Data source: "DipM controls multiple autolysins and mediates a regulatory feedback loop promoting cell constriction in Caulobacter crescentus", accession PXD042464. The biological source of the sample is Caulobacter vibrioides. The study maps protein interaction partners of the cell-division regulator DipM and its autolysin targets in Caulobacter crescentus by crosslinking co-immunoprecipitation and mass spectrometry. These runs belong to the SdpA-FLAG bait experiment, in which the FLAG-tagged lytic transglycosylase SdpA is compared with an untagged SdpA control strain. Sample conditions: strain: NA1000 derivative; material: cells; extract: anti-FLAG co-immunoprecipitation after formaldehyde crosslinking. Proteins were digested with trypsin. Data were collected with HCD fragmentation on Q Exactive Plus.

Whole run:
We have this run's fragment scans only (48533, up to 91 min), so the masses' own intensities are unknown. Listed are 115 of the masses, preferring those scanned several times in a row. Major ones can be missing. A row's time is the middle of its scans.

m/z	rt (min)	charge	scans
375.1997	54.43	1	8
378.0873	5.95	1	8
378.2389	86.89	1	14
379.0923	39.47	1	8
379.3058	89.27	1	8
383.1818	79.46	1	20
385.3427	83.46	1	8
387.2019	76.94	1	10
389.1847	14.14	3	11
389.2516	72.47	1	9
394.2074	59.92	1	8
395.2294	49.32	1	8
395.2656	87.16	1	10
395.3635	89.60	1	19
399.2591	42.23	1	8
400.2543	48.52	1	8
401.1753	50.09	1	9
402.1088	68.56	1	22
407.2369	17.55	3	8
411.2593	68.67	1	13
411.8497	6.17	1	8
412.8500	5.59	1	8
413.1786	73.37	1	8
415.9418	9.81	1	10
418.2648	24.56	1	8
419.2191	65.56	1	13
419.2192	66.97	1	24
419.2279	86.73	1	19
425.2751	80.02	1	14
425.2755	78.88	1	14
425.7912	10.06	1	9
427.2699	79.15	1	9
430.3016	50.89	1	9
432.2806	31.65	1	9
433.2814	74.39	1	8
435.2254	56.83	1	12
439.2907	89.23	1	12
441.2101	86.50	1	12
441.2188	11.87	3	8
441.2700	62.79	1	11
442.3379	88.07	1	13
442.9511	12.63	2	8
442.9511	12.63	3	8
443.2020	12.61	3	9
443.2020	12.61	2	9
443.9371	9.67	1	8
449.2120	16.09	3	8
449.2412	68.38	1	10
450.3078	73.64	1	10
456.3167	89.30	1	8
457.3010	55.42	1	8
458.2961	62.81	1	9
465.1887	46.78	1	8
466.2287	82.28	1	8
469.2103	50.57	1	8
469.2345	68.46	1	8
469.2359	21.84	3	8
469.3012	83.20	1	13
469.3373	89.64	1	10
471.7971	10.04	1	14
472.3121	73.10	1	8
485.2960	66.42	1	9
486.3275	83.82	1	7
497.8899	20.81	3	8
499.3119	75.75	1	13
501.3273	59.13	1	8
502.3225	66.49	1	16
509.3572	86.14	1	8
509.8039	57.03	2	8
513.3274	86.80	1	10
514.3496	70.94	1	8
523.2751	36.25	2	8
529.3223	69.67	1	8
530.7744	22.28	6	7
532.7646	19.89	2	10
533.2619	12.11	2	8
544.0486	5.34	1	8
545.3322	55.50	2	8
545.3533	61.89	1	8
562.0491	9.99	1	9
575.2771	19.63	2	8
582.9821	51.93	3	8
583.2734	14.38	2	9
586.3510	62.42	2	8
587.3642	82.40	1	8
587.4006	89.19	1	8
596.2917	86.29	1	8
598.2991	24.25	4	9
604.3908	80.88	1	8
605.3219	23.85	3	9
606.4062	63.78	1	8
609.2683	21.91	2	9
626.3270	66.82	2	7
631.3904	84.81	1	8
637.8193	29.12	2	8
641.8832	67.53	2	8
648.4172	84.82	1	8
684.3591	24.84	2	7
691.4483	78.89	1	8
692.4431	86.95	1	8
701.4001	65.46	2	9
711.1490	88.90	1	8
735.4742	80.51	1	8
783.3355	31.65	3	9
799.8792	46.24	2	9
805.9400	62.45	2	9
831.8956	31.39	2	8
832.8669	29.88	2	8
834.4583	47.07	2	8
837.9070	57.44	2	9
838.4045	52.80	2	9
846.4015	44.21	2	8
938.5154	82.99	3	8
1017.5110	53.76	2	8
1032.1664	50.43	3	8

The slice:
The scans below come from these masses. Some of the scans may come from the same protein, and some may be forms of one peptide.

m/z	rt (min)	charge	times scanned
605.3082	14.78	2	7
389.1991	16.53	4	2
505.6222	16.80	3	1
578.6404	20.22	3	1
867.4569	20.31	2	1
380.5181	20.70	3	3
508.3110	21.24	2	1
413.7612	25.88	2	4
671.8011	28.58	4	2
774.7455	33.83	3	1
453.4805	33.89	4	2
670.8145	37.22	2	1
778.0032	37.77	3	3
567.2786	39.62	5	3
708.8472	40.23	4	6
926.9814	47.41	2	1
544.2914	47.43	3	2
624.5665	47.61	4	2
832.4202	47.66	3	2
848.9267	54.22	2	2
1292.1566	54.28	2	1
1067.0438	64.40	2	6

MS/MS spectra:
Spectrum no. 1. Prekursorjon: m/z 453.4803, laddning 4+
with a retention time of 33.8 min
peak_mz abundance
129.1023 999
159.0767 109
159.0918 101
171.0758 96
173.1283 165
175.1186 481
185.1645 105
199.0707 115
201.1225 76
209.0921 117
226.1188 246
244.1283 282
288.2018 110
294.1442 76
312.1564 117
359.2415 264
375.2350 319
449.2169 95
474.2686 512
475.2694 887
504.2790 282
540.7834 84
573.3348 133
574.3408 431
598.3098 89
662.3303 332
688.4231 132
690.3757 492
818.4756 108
Assignments:
175.12,y1 +R
288.20,y2 +I
375.24,y3 +S
504.28,y4 +E
690.38,y6 +SV
818.48,y7 +K
540.78,y9++ +FD
598.31,y10++ +D
662.33,y12++ +GA
244.13,y4-NH3++
449.22,precursor-NH3++++
What it could be:
1) MDKIGADFDKSVESIR (confidence 99%)
From: Elongation factor G (fusA, B8H414)

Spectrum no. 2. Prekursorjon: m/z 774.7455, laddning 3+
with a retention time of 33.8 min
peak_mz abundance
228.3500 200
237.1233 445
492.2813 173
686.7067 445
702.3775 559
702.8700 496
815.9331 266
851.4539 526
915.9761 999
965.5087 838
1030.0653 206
Assignments:
702.38,y13++
815.93,y15++ +NI
851.45,y16++ +A
915.98,y17++ +E
965.51,y18++ +V
686.71,y19+++ +K
492.28,b4
237.12,a2
What it could be:
1) TYKVEANIGAPQVAYRESLGR (confidence 90%)
From: Elongation factor G (fusA, B8H414)

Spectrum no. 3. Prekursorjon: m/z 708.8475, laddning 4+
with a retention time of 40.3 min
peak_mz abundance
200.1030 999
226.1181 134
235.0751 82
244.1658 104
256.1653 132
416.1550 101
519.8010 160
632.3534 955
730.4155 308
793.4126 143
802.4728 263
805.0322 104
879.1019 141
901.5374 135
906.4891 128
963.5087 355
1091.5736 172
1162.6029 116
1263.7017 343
Assignments:
802.47,y7
901.54,y8 +V
519.80,y9++ +H
1263.70,y11 +PQ
632.35,y11++
730.42,y13++ +PV
200.10,b2 +AQ
226.12,internal PQ
235.08,internal SM(ox)
416.16,internal YDH
What it could be:
1) AQFSM(ox)VYDHYDPVPQHVADEVIKK (confidence 90%)
From: Elongation factor G (fusA, B8H414)

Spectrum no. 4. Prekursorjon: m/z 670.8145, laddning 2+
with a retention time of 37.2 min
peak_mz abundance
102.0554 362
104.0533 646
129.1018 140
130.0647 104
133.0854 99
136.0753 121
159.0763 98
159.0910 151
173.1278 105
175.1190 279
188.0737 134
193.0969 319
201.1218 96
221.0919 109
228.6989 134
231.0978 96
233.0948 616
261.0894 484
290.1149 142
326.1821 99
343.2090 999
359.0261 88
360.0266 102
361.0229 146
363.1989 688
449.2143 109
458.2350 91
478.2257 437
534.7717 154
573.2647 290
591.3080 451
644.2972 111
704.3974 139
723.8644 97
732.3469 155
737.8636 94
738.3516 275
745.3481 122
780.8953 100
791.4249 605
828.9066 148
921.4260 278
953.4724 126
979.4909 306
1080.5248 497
Assignments:
175.12,y1 +R
363.20,y3 +ST
478.23,y4 +N(deam)
591.31,y5 +L
704.40,y6 +L
791.42,y7 +S
979.49,y9 +GM
1080.52,y10 +T
261.09,b2 +ME
233.09,a2
159.08,internal TG
173.13,internal SL-CO
201.12,internal SL
231.10,internal ET
290.11,internal TGM
102.06,immonium E
104.05,immonium M
What it could be:
1) METGMSLLN(deam)STR (confidence 99%)
From: Elongation factor G (fusA, B8H414)

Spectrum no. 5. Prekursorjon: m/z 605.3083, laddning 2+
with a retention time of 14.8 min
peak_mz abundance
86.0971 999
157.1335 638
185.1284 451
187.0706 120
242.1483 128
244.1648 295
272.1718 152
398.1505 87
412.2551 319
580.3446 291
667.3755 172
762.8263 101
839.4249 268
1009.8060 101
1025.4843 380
Assignments:
244.16,y2 +PK
412.26,y4 +PA
580.34,y6 +PA
667.38,y7 +S
839.42,y9 +GD
1025.48,y11 +GE
185.13,b2 +LA
242.15,b3 +G
157.13,a2
187.07,internal GE
86.10,immonium L/I
What it could be:
1) LAGEGDSPAPAPK (confidence 99%)
From: Acetyltransferase component of pyruvate dehydrogenase complex (CCNA_01803, A0A0H3C893)

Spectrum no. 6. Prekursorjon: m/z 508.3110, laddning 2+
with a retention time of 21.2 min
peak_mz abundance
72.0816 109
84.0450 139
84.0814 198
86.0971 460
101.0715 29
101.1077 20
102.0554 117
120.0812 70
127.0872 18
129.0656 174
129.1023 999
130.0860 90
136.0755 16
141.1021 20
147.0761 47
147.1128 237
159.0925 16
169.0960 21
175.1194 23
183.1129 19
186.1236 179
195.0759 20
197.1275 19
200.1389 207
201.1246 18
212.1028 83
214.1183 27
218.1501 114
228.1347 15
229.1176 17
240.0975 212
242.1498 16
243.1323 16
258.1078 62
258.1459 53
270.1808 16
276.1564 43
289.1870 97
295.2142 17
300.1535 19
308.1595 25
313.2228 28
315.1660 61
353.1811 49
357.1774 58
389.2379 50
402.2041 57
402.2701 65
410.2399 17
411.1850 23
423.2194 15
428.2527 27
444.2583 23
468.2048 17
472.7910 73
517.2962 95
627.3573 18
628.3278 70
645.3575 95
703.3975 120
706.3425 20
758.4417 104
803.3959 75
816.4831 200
Assignments:
147.11,y1 +K
276.16,y2 +E
389.24,y3 +L
703.40,y6 +NSL
816.48,y7 +I
472.79,y8++ +K
200.14,b2 +AK
313.22,b3 +I
129.10,y1-H2O
130.09,y1-NH3
258.15,y2-H2O
183.11,b2-NH3
295.21,b3-H2O
410.24,b4-NH3
315.17,internal INS
428.25,internal INSL
84.05,immonium E-H2O
84.08,immonium K-NH3
86.10,immonium L/I
101.11,immonium K
102.06,immonium E
What it could be:
1) AKINSLLEK (confidence 99%)
From: Acetyltransferase component of pyruvate dehydrogenase complex (CCNA_01803, A0A0H3C893)
Probable co-eluting peptide: EQLQDLAAK, charge 2, m/z 508.27; its peaks: y2 218.15, b2 258.11, y3 289.19, y4 402.27, y5 517.30, y6 645.36, y7 758.44

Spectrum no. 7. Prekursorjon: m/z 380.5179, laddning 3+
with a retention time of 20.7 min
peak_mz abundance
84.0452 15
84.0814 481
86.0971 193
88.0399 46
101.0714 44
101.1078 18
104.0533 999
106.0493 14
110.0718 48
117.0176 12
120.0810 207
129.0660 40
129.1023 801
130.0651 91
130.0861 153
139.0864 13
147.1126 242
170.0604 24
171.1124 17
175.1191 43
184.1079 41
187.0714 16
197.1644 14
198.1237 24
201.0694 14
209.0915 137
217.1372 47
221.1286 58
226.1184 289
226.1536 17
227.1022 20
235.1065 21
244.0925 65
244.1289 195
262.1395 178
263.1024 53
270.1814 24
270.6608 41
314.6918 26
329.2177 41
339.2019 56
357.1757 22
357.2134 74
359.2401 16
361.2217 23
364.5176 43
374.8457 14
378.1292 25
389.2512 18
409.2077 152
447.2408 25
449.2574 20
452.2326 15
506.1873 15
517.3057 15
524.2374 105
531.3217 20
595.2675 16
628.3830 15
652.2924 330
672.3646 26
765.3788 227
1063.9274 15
Assignments:
147.11,y1 +K
262.14,y2 +D
409.21,y3 +F
524.24,y4 +D
595.27,y5 +A
652.29,y6 +G
765.38,y7 +I
447.24,y8++ +K
129.10,y1-H2O
130.09,y1-NH3
244.13,y2-H2O
374.85,precursor-NH3+++
101.07,internal GA-CO
129.07,internal GA
171.11,internal IG
187.07,internal AD
235.11,internal DF-CO
244.09,internal GAD
263.10,internal DF
357.18,internal IGAD
357.21,internal DKI
378.13,internal DFD
84.08,immonium K-NH3
86.10,immonium L/I
88.04,immonium D
101.11,immonium K
104.05,immonium M
120.08,immonium F
What it could be:
1) MDKIGADFDK (confidence 99%)
From: Elongation factor G (fusA, B8H414)

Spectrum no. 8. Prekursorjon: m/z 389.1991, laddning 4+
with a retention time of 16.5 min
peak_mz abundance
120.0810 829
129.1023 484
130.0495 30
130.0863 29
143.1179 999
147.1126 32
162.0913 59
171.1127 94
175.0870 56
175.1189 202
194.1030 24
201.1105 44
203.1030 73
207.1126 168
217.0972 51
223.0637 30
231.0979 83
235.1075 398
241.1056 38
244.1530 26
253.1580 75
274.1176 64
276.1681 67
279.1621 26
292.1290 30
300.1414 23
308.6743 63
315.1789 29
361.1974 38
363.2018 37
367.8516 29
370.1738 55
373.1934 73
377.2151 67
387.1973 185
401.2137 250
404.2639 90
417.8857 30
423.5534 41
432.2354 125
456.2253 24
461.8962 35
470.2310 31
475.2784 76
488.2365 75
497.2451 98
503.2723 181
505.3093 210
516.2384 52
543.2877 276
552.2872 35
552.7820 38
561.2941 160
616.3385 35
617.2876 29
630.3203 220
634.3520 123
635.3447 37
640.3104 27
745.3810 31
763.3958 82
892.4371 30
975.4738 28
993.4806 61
Assignments:
147.11,y1 +K
404.26,y3 +TR
505.31,y4 +T
253.16,y4++
634.35,y5 +E
763.40,y6 +E
892.44,y7 +E
993.48,y8 +T
497.25,y8++
423.55,y10+++ +FK
461.90,y11+++ +D
171.11,b2 +GI
129.10,y1-H2O
130.09,y1-NH3
244.15,y4-H2O++
616.34,y5-H2O
308.67,y5-H2O++
745.38,y6-H2O
373.19,y6-H2O++
975.47,y8-H2O
488.24,y8-H2O++
552.29,y9-H2O++
552.78,y9-NH3++
543.29,b5-H2O
387.20,b7-H2O++
516.24,b9-H2O++
617.29,b11-H2O++
143.12,a2
203.10,internal TT
231.10,internal TE
276.17,internal FK
377.22,internal FKT
120.08,immonium F
What it could be:
1) GIDFKTEEETTRK (confidence 99%)
From: Elongation factor G (fusA, B8H414)

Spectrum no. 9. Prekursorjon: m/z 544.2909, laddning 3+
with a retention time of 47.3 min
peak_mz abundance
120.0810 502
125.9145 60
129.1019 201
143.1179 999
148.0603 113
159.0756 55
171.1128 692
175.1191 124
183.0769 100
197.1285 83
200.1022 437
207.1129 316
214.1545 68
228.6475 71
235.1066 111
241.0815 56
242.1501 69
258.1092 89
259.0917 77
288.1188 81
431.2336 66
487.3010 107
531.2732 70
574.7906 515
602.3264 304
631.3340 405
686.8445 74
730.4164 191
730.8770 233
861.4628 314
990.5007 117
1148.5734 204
Assignments:
175.12,y1 +R
487.30,y4 +LAQ
602.33,y5 +D
730.42,y6 +K
861.46,y7 +M
431.23,y7++
990.50,y8 +E
531.27,y9++ +A
1148.57,y10 +S
574.79,y10++
631.33,y11++ +I
730.88,y13++ +AQ
171.11,b2 +GL
242.15,b3 +A
686.84,y12-NH3++
143.12,a2
214.15,a3
159.08,internal SA
200.10,internal AQ
288.12,internal SAE
What it could be:
1) GLAQISAEMKDLAQR (confidence 99%)
From: Acetyltransferase component of pyruvate dehydrogenase complex (CCNA_01803, A0A0H3C893)

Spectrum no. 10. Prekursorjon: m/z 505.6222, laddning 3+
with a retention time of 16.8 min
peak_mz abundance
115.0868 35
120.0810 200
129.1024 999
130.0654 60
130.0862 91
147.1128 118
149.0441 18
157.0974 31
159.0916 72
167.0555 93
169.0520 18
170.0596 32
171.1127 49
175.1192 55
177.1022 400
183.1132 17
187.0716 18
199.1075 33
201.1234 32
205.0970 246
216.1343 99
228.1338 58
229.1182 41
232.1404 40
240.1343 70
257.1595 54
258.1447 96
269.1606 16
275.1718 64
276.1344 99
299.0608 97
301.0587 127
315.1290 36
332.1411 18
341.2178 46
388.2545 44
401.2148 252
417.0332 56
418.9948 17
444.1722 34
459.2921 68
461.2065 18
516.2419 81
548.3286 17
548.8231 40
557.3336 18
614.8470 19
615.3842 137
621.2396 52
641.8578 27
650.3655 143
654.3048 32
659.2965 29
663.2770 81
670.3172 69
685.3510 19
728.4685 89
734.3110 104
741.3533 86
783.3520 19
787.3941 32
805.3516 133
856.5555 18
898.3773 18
Assignments:
147.11,y1 +K
275.17,y2 +Q
388.25,y3 +L
459.29,y4 +A
615.38,y6 +GV
728.47,y7 +L
856.56,y8 +K
557.33,y10++ +QE
614.85,y11++ +D
650.37,y12++ +A
216.13,b2 +SK
659.30,b6
787.39,b7 +K
129.10,y1-H2O
130.09,y1-NH3
257.16,y2-H2O
258.14,y2-NH3
548.33,y10-H2O++
548.82,y10-NH3++
641.86,y12-NH3++
199.11,b2-NH3
269.16,b3-H2O
228.13,internal GVA
315.13,internal ADQ
341.22,internal LGVA
444.17,internal ADQE
What it could be:
1) SKADQEKLGVALQK (confidence 99%)
From: Elongation factor G (fusA, B8H414)
Probable co-eluting peptide: GFAAM(ox)DPER, charge 2, m/z 505.22; its peaks: y1 175.12, b2 205.10, b3 276.13, y3 401.21, y4 516.24, y5 663.28, y6 734.31, y7 805.35

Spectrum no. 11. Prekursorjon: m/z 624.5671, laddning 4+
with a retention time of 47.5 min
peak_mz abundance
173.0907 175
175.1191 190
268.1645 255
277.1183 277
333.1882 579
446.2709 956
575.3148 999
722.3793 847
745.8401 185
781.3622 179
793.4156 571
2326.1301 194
Assignments:
175.12,y1 +R
333.19,y3 +AS
446.27,y4 +I
575.31,y5 +E
722.38,y6 +F
793.42,y7 +A
173.09,b2 +AT
745.84,b14++
268.16,b3-H2O
277.12,internal FE
What it could be:
1) ATLTDGKYHDVDSSVLAFEIASR (confidence 90%)
From: Elongation factor G (fusA, B8H414)

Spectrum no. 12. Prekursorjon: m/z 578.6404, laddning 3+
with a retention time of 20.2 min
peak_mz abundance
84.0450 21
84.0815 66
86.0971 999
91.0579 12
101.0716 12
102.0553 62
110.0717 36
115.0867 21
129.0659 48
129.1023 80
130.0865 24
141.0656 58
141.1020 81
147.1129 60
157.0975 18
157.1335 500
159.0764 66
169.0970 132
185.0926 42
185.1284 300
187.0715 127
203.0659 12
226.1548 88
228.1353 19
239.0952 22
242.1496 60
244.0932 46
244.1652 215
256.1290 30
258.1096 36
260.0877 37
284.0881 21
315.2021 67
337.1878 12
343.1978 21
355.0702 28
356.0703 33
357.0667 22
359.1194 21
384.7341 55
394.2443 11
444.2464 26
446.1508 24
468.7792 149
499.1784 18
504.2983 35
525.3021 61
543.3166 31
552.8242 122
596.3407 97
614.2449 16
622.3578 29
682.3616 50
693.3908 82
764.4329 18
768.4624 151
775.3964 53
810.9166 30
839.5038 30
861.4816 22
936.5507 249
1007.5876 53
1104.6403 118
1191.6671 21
Against scan 5, the neutral mass is about 524.30 Da heavier. The peaks in common include that scan's b2, b3 and y2. Shifted by that mass: scan 5's y4 to 936.55 (y9 here), y6 to 1104.64 (y11 here), y7 to 1191.67 (y12 here).
Assignments:
147.11,y1 +K
244.17,y2 +P
315.20,y3 +A
444.25,y4 +E
543.32,y5 +V
768.46,y7 +PK
384.73,y7++
839.50,y8 +A
936.55,y9 +P
468.78,y9++
1007.59,y10 +A
504.30,y10++
1104.64,y11 +P
552.82,y11++
1191.67,y12 +S
596.34,y12++
682.36,y14++ +GD
775.40,y16++ +GE
810.92,y17++ +A
185.13,b2 +LA
242.15,b3 +G
129.10,y1-H2O
130.09,y1-NH3
226.15,y2-H2O
525.30,y5-H2O
157.13,a2
101.07,internal AG-CO
129.07,internal AG
141.10,internal PA-CO
157.10,internal SP-CO
159.08,internal GE-CO
169.10,internal PA
185.09,internal SP
187.07,internal GE
203.07,internal DS
244.09,internal GEG
256.13,internal SPA
258.11,internal AGE
260.09,internal GDS
337.19,internal PAPA
359.12,internal GEGD
394.24,internal PAPK
622.36,internal PAPKVE
84.05,immonium E-H2O
84.08,immonium K-NH3
86.10,immonium L/I
102.06,immonium E
What it could be:
1) LAGEGDSPAPAPKVEAPK (confidence 99%)
From: Acetyltransferase component of pyruvate dehydrogenase complex (CCNA_01803, A0A0H3C893)

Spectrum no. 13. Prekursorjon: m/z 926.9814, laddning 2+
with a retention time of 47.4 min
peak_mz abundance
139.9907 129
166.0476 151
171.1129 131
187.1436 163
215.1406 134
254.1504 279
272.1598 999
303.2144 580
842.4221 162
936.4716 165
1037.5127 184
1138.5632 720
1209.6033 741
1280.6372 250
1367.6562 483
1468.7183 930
Assignments:
303.21,y2 +KR
936.47,y7
1037.51,y8 +T
1138.56,y9 +T
1209.60,y10 +A
1280.64,y11 +A
1367.66,y12 +S
1468.72,y13 +T
171.11,b2 +GI
272.16,b3 +T
254.15,b3-H2O
187.14,internal IT-CO
215.14,internal IT
What it could be:
1) GITITSAATTAFWNDKR (confidence 99%)
From: Elongation factor G (fusA, B8H414)

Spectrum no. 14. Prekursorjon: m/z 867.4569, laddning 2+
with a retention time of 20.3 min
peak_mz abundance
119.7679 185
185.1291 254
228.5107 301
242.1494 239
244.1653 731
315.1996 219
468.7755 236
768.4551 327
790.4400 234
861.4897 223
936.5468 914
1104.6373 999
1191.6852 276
The same neutral mass as scan 12, at another charge and at about the same time. The peaks in common include scan 12's b3, y2, y3, y7, y9, y9++, y11 and y12.
Assignments:
244.17,y2 +PK
315.20,y3 +A
768.46,y7
936.55,y9 +PA
468.78,y9++
1104.64,y11 +PA
1191.69,y12 +S
185.13,b2 +LA
242.15,b3 +G
What it could be:
1) LAGEGDSPAPAPKVEAPK (confidence 90%)
From: Acetyltransferase component of pyruvate dehydrogenase complex (CCNA_01803, A0A0H3C893)

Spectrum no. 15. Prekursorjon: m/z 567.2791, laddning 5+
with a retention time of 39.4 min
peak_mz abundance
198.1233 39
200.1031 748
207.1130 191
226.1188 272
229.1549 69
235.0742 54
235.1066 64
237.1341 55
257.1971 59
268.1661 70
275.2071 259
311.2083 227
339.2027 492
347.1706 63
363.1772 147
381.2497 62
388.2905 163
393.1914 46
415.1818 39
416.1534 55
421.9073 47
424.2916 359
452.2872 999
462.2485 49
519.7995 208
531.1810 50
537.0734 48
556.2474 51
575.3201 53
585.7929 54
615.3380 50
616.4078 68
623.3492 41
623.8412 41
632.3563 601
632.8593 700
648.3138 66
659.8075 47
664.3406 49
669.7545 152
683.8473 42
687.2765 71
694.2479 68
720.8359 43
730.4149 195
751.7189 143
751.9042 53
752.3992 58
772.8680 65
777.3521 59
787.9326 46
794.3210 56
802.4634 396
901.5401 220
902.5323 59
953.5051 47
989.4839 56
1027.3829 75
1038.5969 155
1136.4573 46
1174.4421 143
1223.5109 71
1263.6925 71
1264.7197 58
Same neutral mass as scan 3, at another charge. Recurring here: that scan's b2, y7, y8, y9++, y11, y11++ and y13++.
Assignments:
275.21,y2 +KK
388.29,y3 +I
616.41,y5 +EV
802.46,y7 +AD
901.54,y8 +V
1038.60,y9 +H
519.80,y9++
1263.69,y11 +PQ
632.36,y11++
421.91,y11+++
730.41,y13++ +PV
787.93,y14++ +D
200.10,b2 +AQ
347.17,b3 +F
687.28,b11++
257.20,y2-H2O
575.32,y10-NH3++
623.35,y11-H2O++
623.84,y11-NH3++
363.18,internal PQH
415.18,internal VADE
416.15,internal YDH
462.25,internal VPQH
531.18,internal DHYD
648.31,internal PQHVAD
632.86,y11++ iso1
What it could be:
1) AQFSM(ox)VYDHYDPVPQHVADEVIKK (confidence 90%)
From: Elongation factor G (fusA, B8H414)

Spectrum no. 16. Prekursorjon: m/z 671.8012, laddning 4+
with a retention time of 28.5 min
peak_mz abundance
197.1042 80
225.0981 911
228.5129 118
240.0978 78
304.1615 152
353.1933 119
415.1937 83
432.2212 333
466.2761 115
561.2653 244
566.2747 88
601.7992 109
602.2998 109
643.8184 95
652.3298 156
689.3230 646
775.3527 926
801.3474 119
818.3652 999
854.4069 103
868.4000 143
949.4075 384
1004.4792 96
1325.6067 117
Assignments:
304.16,y2 +ER
432.22,y3 +Q
561.27,y4 +E
689.32,y5 +Q
818.37,y6 +E
949.41,y7 +M
225.10,b2 +SH
353.19,b3 +K
466.28,b4 +I
566.27,b11++
601.80,b12++ +A
775.35,b15++ +TMD
868.40,b16++ +W
415.19,y3-NH3
801.35,y6-NH3
643.82,b13-NH3++
197.10,a2
602.30,b12++ iso1
What it could be:
1) SHKIGEVHDGAATMDWMEQEQER (confidence 99%)
From: Elongation factor G (fusA, B8H414)

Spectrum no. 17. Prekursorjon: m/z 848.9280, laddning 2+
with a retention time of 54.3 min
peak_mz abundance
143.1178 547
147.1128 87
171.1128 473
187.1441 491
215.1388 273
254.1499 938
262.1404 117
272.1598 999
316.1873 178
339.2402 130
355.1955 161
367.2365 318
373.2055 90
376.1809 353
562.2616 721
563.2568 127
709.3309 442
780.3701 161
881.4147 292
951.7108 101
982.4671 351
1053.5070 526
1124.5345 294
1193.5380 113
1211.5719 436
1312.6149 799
Relative to scan 13, the neutral mass is about 156.11 Da lighter. The peaks in common include scan 13's b2 and b3. Shifted by that mass: that scan's y2 to 147.11 (y1 here), y7 to 780.37 (y6 here), y8 to 881.41 (y7 here), y9 to 982.47 (y8 here), y10 to 1053.51 (y9 here).
Assignments:
147.11,y1 +K
262.14,y2 +D
376.18,y3 +N
562.26,y4 +W
709.33,y5 +F
780.37,y6 +A
881.41,y7 +T
982.47,y8 +T
1053.51,y9 +A
1124.53,y10 +A
1211.57,y11 +S
1312.61,y12 +T
171.11,b2 +GI
272.16,b3 +T
254.15,b3-H2O
367.24,b4-H2O
143.12,a2
187.14,internal IT-CO
215.14,internal IT
316.19,internal TIT
373.21,internal ITSA
What it could be:
1) GITITSAATTAFWNDK (confidence 99%)
From: Elongation factor G (fusA, B8H414)

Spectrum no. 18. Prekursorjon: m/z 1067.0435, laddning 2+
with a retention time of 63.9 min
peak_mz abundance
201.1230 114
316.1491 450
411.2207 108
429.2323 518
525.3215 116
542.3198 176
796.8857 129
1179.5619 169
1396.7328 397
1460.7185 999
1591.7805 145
Assignments:
1179.56,y11
1460.72,y14 +PAL
1591.78,y15 +M
201.12,b2 +SI
316.15,b3 +D
429.23,b4 +I
542.32,b5 +L
1396.73,y14-CH4SO
411.22,b4-H2O
What it could be:
1) SIDILMPALSPTM(ox)EEGTLAK (confidence 90%)
From: Acetyltransferase component of pyruvate dehydrogenase complex (CCNA_01803, A0A0H3C893)

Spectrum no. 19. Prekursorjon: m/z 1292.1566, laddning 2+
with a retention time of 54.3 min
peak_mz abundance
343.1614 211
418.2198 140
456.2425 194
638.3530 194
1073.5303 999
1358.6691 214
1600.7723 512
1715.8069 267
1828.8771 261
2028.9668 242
Assignments:
1073.53,y8
1358.67,y11 +GVE
1600.77,y14 +GNA
1715.81,y15 +D
1828.88,y16 +L
2028.97,y18 +TV
456.24,b5
638.35,b7-H2O
343.16,internal DGAV
What it could be:
1) VLDGAVTVLDGNAGVEPQTE(cam)TVWR (confidence 30%)
From: Elongation factor G (fusA, B8H414), if the peptide is right

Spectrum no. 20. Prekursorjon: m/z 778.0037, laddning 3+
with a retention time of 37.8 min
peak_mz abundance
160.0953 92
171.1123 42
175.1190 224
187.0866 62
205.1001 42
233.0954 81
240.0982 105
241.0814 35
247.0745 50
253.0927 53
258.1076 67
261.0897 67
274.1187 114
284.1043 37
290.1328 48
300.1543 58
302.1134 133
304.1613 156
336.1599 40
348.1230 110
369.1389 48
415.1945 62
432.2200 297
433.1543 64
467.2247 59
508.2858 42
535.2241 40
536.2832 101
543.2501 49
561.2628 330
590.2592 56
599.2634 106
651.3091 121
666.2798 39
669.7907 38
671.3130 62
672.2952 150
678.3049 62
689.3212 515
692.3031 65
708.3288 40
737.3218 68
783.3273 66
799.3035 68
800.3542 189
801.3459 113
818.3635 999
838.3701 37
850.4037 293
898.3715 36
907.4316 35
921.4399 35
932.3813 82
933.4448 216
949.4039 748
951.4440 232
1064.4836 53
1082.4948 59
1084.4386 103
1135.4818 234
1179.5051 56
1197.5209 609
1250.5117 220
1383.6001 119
Compared with scan 16, the neutral mass is about 352.19 Da lighter. Recurring here: scan 16's y2, y3, y4, y5, y6 and y7. Shifted by that mass, divided by the ion's charge: scan 16's b15++ to 599.26 (b12++ here), b16++ to 692.30 (b13++ here).
Assignments:
175.12,y1 +R
304.16,y2 +E
432.22,y3 +Q
561.26,y4 +E
689.32,y5 +Q
818.36,y6 +E
949.40,y7 +M
1135.48,y8 +W
1250.51,y9 +D
171.11,b2 +IG
300.15,b3 +E
536.28,b5 +VH
651.31,b6 +D
708.33,b7 +G
850.40,b9 +AA
951.44,b10 +T
1082.49,b11 +M
1197.52,b12 +D
599.26,b12++
1383.60,b13 +W
692.30,b13++
415.19,y3-NH3
543.25,y4-H2O
671.31,y5-H2O
672.30,y5-NH3
336.16,y5-H2O++
800.35,y6-H2O
932.38,y7-NH3
933.44,b10-H2O
467.22,b10-H2O++
1064.48,b11-H2O
1179.51,b12-H2O
590.26,b12-H2O++
508.29,a5
205.10,internal TM-CO
233.10,internal TM
240.10,internal EQ-H2O
247.07,internal MD
253.09,internal HD
258.11,internal EQ
261.09,internal ME
274.12,internal DW-CO
302.11,internal DW
348.12,internal TMD
433.15,internal MDW
What it could be:
1) IGEVHDGAATMDWMEQEQER (confidence 99%)
From: Elongation factor G (fusA, B8H414)

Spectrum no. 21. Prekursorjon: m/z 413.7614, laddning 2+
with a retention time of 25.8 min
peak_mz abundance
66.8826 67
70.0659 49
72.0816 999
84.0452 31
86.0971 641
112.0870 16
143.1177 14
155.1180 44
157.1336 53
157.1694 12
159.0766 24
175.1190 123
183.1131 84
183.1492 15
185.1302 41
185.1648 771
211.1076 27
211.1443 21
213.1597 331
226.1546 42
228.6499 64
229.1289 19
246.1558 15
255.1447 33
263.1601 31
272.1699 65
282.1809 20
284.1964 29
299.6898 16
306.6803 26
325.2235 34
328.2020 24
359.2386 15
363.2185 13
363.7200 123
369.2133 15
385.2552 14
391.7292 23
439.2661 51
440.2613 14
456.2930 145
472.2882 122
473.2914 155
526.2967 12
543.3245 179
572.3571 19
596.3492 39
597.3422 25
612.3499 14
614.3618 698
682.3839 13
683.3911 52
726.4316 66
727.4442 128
Assignments:
175.12,y1 +R
246.16,y2 +A
359.24,y3 +L
456.29,y4 +P
228.65,y4++
543.32,y5 +S
614.36,y6 +A
727.44,y7 +L
213.16,b2 +VL
284.20,b3 +A
229.13,y2-NH3
439.27,y4-NH3
526.30,y5-NH3
263.16,y5-H2O++
596.35,y6-H2O
185.16,a2
157.13,internal LA-CO
159.08,internal AS
183.15,internal PL-CO
185.13,internal LA
211.14,internal PL
282.18,internal PLA
369.21,internal LASP
70.07,immonium P
72.08,immonium V
86.10,immonium L/I
112.09,immonium R-NH3
What it could be:
1) VLASPLAR (confidence 99%)
From: Acetyltransferase component of pyruvate dehydrogenase complex (CCNA_01803, A0A0H3C893)

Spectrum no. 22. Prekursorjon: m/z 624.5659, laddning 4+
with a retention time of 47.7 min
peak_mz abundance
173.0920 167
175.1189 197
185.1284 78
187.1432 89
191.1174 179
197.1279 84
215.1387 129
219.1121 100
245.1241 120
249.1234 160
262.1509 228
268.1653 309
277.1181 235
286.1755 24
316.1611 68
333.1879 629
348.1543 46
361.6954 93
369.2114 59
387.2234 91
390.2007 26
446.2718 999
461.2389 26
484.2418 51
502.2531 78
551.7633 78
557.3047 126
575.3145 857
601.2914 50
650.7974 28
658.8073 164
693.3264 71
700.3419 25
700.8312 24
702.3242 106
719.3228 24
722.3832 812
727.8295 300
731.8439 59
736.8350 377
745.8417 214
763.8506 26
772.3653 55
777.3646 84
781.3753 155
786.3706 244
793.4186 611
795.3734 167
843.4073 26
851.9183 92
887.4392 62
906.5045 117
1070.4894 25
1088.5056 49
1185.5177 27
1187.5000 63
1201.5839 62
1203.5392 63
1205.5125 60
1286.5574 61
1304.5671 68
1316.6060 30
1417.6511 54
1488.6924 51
Same precursor as scan 11 and at about the same time. Recurring here: that scan's b2, b14++, y1, y3, y4, y5, y6 and y7.
Assignments:
175.12,y1 +R
262.15,y2 +S
333.19,y3 +A
446.27,y4 +I
575.31,y5 +E
722.38,y6 +F
361.70,y6++
793.42,y7 +A
906.50,y8 +L
173.09,b2 +AT
286.18,b3 +L
387.22,b4 +T
502.25,b5 +D
551.76,b10++
1201.58,b11 +V
601.29,b11++
1316.61,b12 +D
658.81,b12++
702.32,b13++ +S
745.84,b14++ +S
795.37,b15++ +V
851.92,b16++ +L
887.44,b17++ +A
245.12,y2-NH3
316.16,y3-NH3
557.30,y5-H2O
268.17,b3-H2O
369.21,b4-H2O
484.24,b5-H2O
693.33,b13-H2O++
736.84,b14-H2O++
786.37,b15-H2O++
843.41,b16-NH3++
185.13,internal LA
187.14,internal TL-CO
191.12,internal AF-CO
197.13,internal TL-H2O
215.14,internal TL
219.11,internal AF
249.12,internal FE-CO
277.12,internal FE
348.15,internal AFE
390.20,internal FEI
461.24,internal LAFE
What it could be:
1) ATLTDGKYHDVDSSVLAFEIASR (confidence 99%)
From: Elongation factor G (fusA, B8H414)

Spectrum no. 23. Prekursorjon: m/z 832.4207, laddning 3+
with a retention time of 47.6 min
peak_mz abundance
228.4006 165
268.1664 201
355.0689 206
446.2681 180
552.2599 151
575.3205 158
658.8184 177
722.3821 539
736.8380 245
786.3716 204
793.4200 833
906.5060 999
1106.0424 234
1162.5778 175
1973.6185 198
Same neutral mass as scan 11, at another charge and at about the same time. The peaks in common include that scan's y4, y5, y6 and y7.
Assignments:
446.27,y4
575.32,y5 +E
722.38,y6 +F
793.42,y7 +A
906.51,y8 +L
658.82,b12++
268.17,b3-H2O
736.84,b14-H2O++
786.37,b15-H2O++
What it could be:
1) ATLTDGKYHDVDSSVLAFEIASR (confidence 90%)
From: Elongation factor G (fusA, B8H414)

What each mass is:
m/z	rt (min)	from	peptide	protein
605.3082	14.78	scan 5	LAGEGDSPAPAPK	Acetyltransferase component of pyruvate dehydrogenase complex (A0A0H3C893)
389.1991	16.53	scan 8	GIDFKTEEETTRK	fusA
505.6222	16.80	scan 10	SKADQEKLGVALQK	fusA
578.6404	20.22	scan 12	LAGEGDSPAPAPKVEAPK	Acetyltransferase component of pyruvate dehydrogenase complex (A0A0H3C893)
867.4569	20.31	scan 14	LAGEGDSPAPAPKVEAPK	Acetyltransferase component of pyruvate dehydrogenase complex (A0A0H3C893)
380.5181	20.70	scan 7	MDKIGADFDK	fusA
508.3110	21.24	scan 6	AKINSLLEK	Acetyltransferase component of pyruvate dehydrogenase complex (A0A0H3C893)
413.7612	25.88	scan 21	VLASPLAR	Acetyltransferase component of pyruvate dehydrogenase complex (A0A0H3C893)
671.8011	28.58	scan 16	SHKIGEVHDGAATMDWMEQEQER	fusA
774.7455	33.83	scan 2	TYKVEANIGAPQVAYRESLGR	fusA
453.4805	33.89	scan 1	MDKIGADFDKSVESIR	fusA
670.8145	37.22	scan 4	METGMSLLN(deam)STR	fusA
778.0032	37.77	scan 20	IGEVHDGAATMDWMEQEQER	fusA
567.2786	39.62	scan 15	AQFSM(ox)VYDHYDPVPQHVADEVIKK	fusA
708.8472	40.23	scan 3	AQFSM(ox)VYDHYDPVPQHVADEVIKK	fusA
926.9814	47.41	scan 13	GITITSAATTAFWNDKR	fusA
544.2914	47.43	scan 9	GLAQISAEMKDLAQR	Acetyltransferase component of pyruvate dehydrogenase complex (A0A0H3C893)
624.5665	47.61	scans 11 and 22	ATLTDGKYHDVDSSVLAFEIASR	fusA
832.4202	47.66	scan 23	ATLTDGKYHDVDSSVLAFEIASR	fusA
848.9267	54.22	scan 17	GITITSAATTAFWNDK	fusA
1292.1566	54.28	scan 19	VLDGAVTVLDGNAGVEPQTE(cam)TVWR (only a guess)	fusA, if the peptide is right
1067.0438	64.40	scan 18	SIDILMPALSPTM(ox)EEGTLAK	Acetyltransferase component of pyruvate dehydrogenase complex (A0A0H3C893)

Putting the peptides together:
- Scans 1, 2, 3, 4, 7, 8, 10, 11, 13, 15, 16, 17, 20, 22 and 23: 12 peptides of Elongation factor G (fusA, B8H414). These scans cover residues 37-76, 137-152, 290-302, 335-346, 417-430, 469-489, 565-587 and 667-690 of its 692 residues. Scan 19 may belong here too.
- Scans 5, 6, 9, 12, 14, 18 and 21: 6 peptides of Acetyltransferase component of pyruvate dehydrogenase complex (CCNA_01803, A0A0H3C893). These scans cover residues 2-21, 77-94, 124-131, 244-252 and 316-330 of its 428 residues.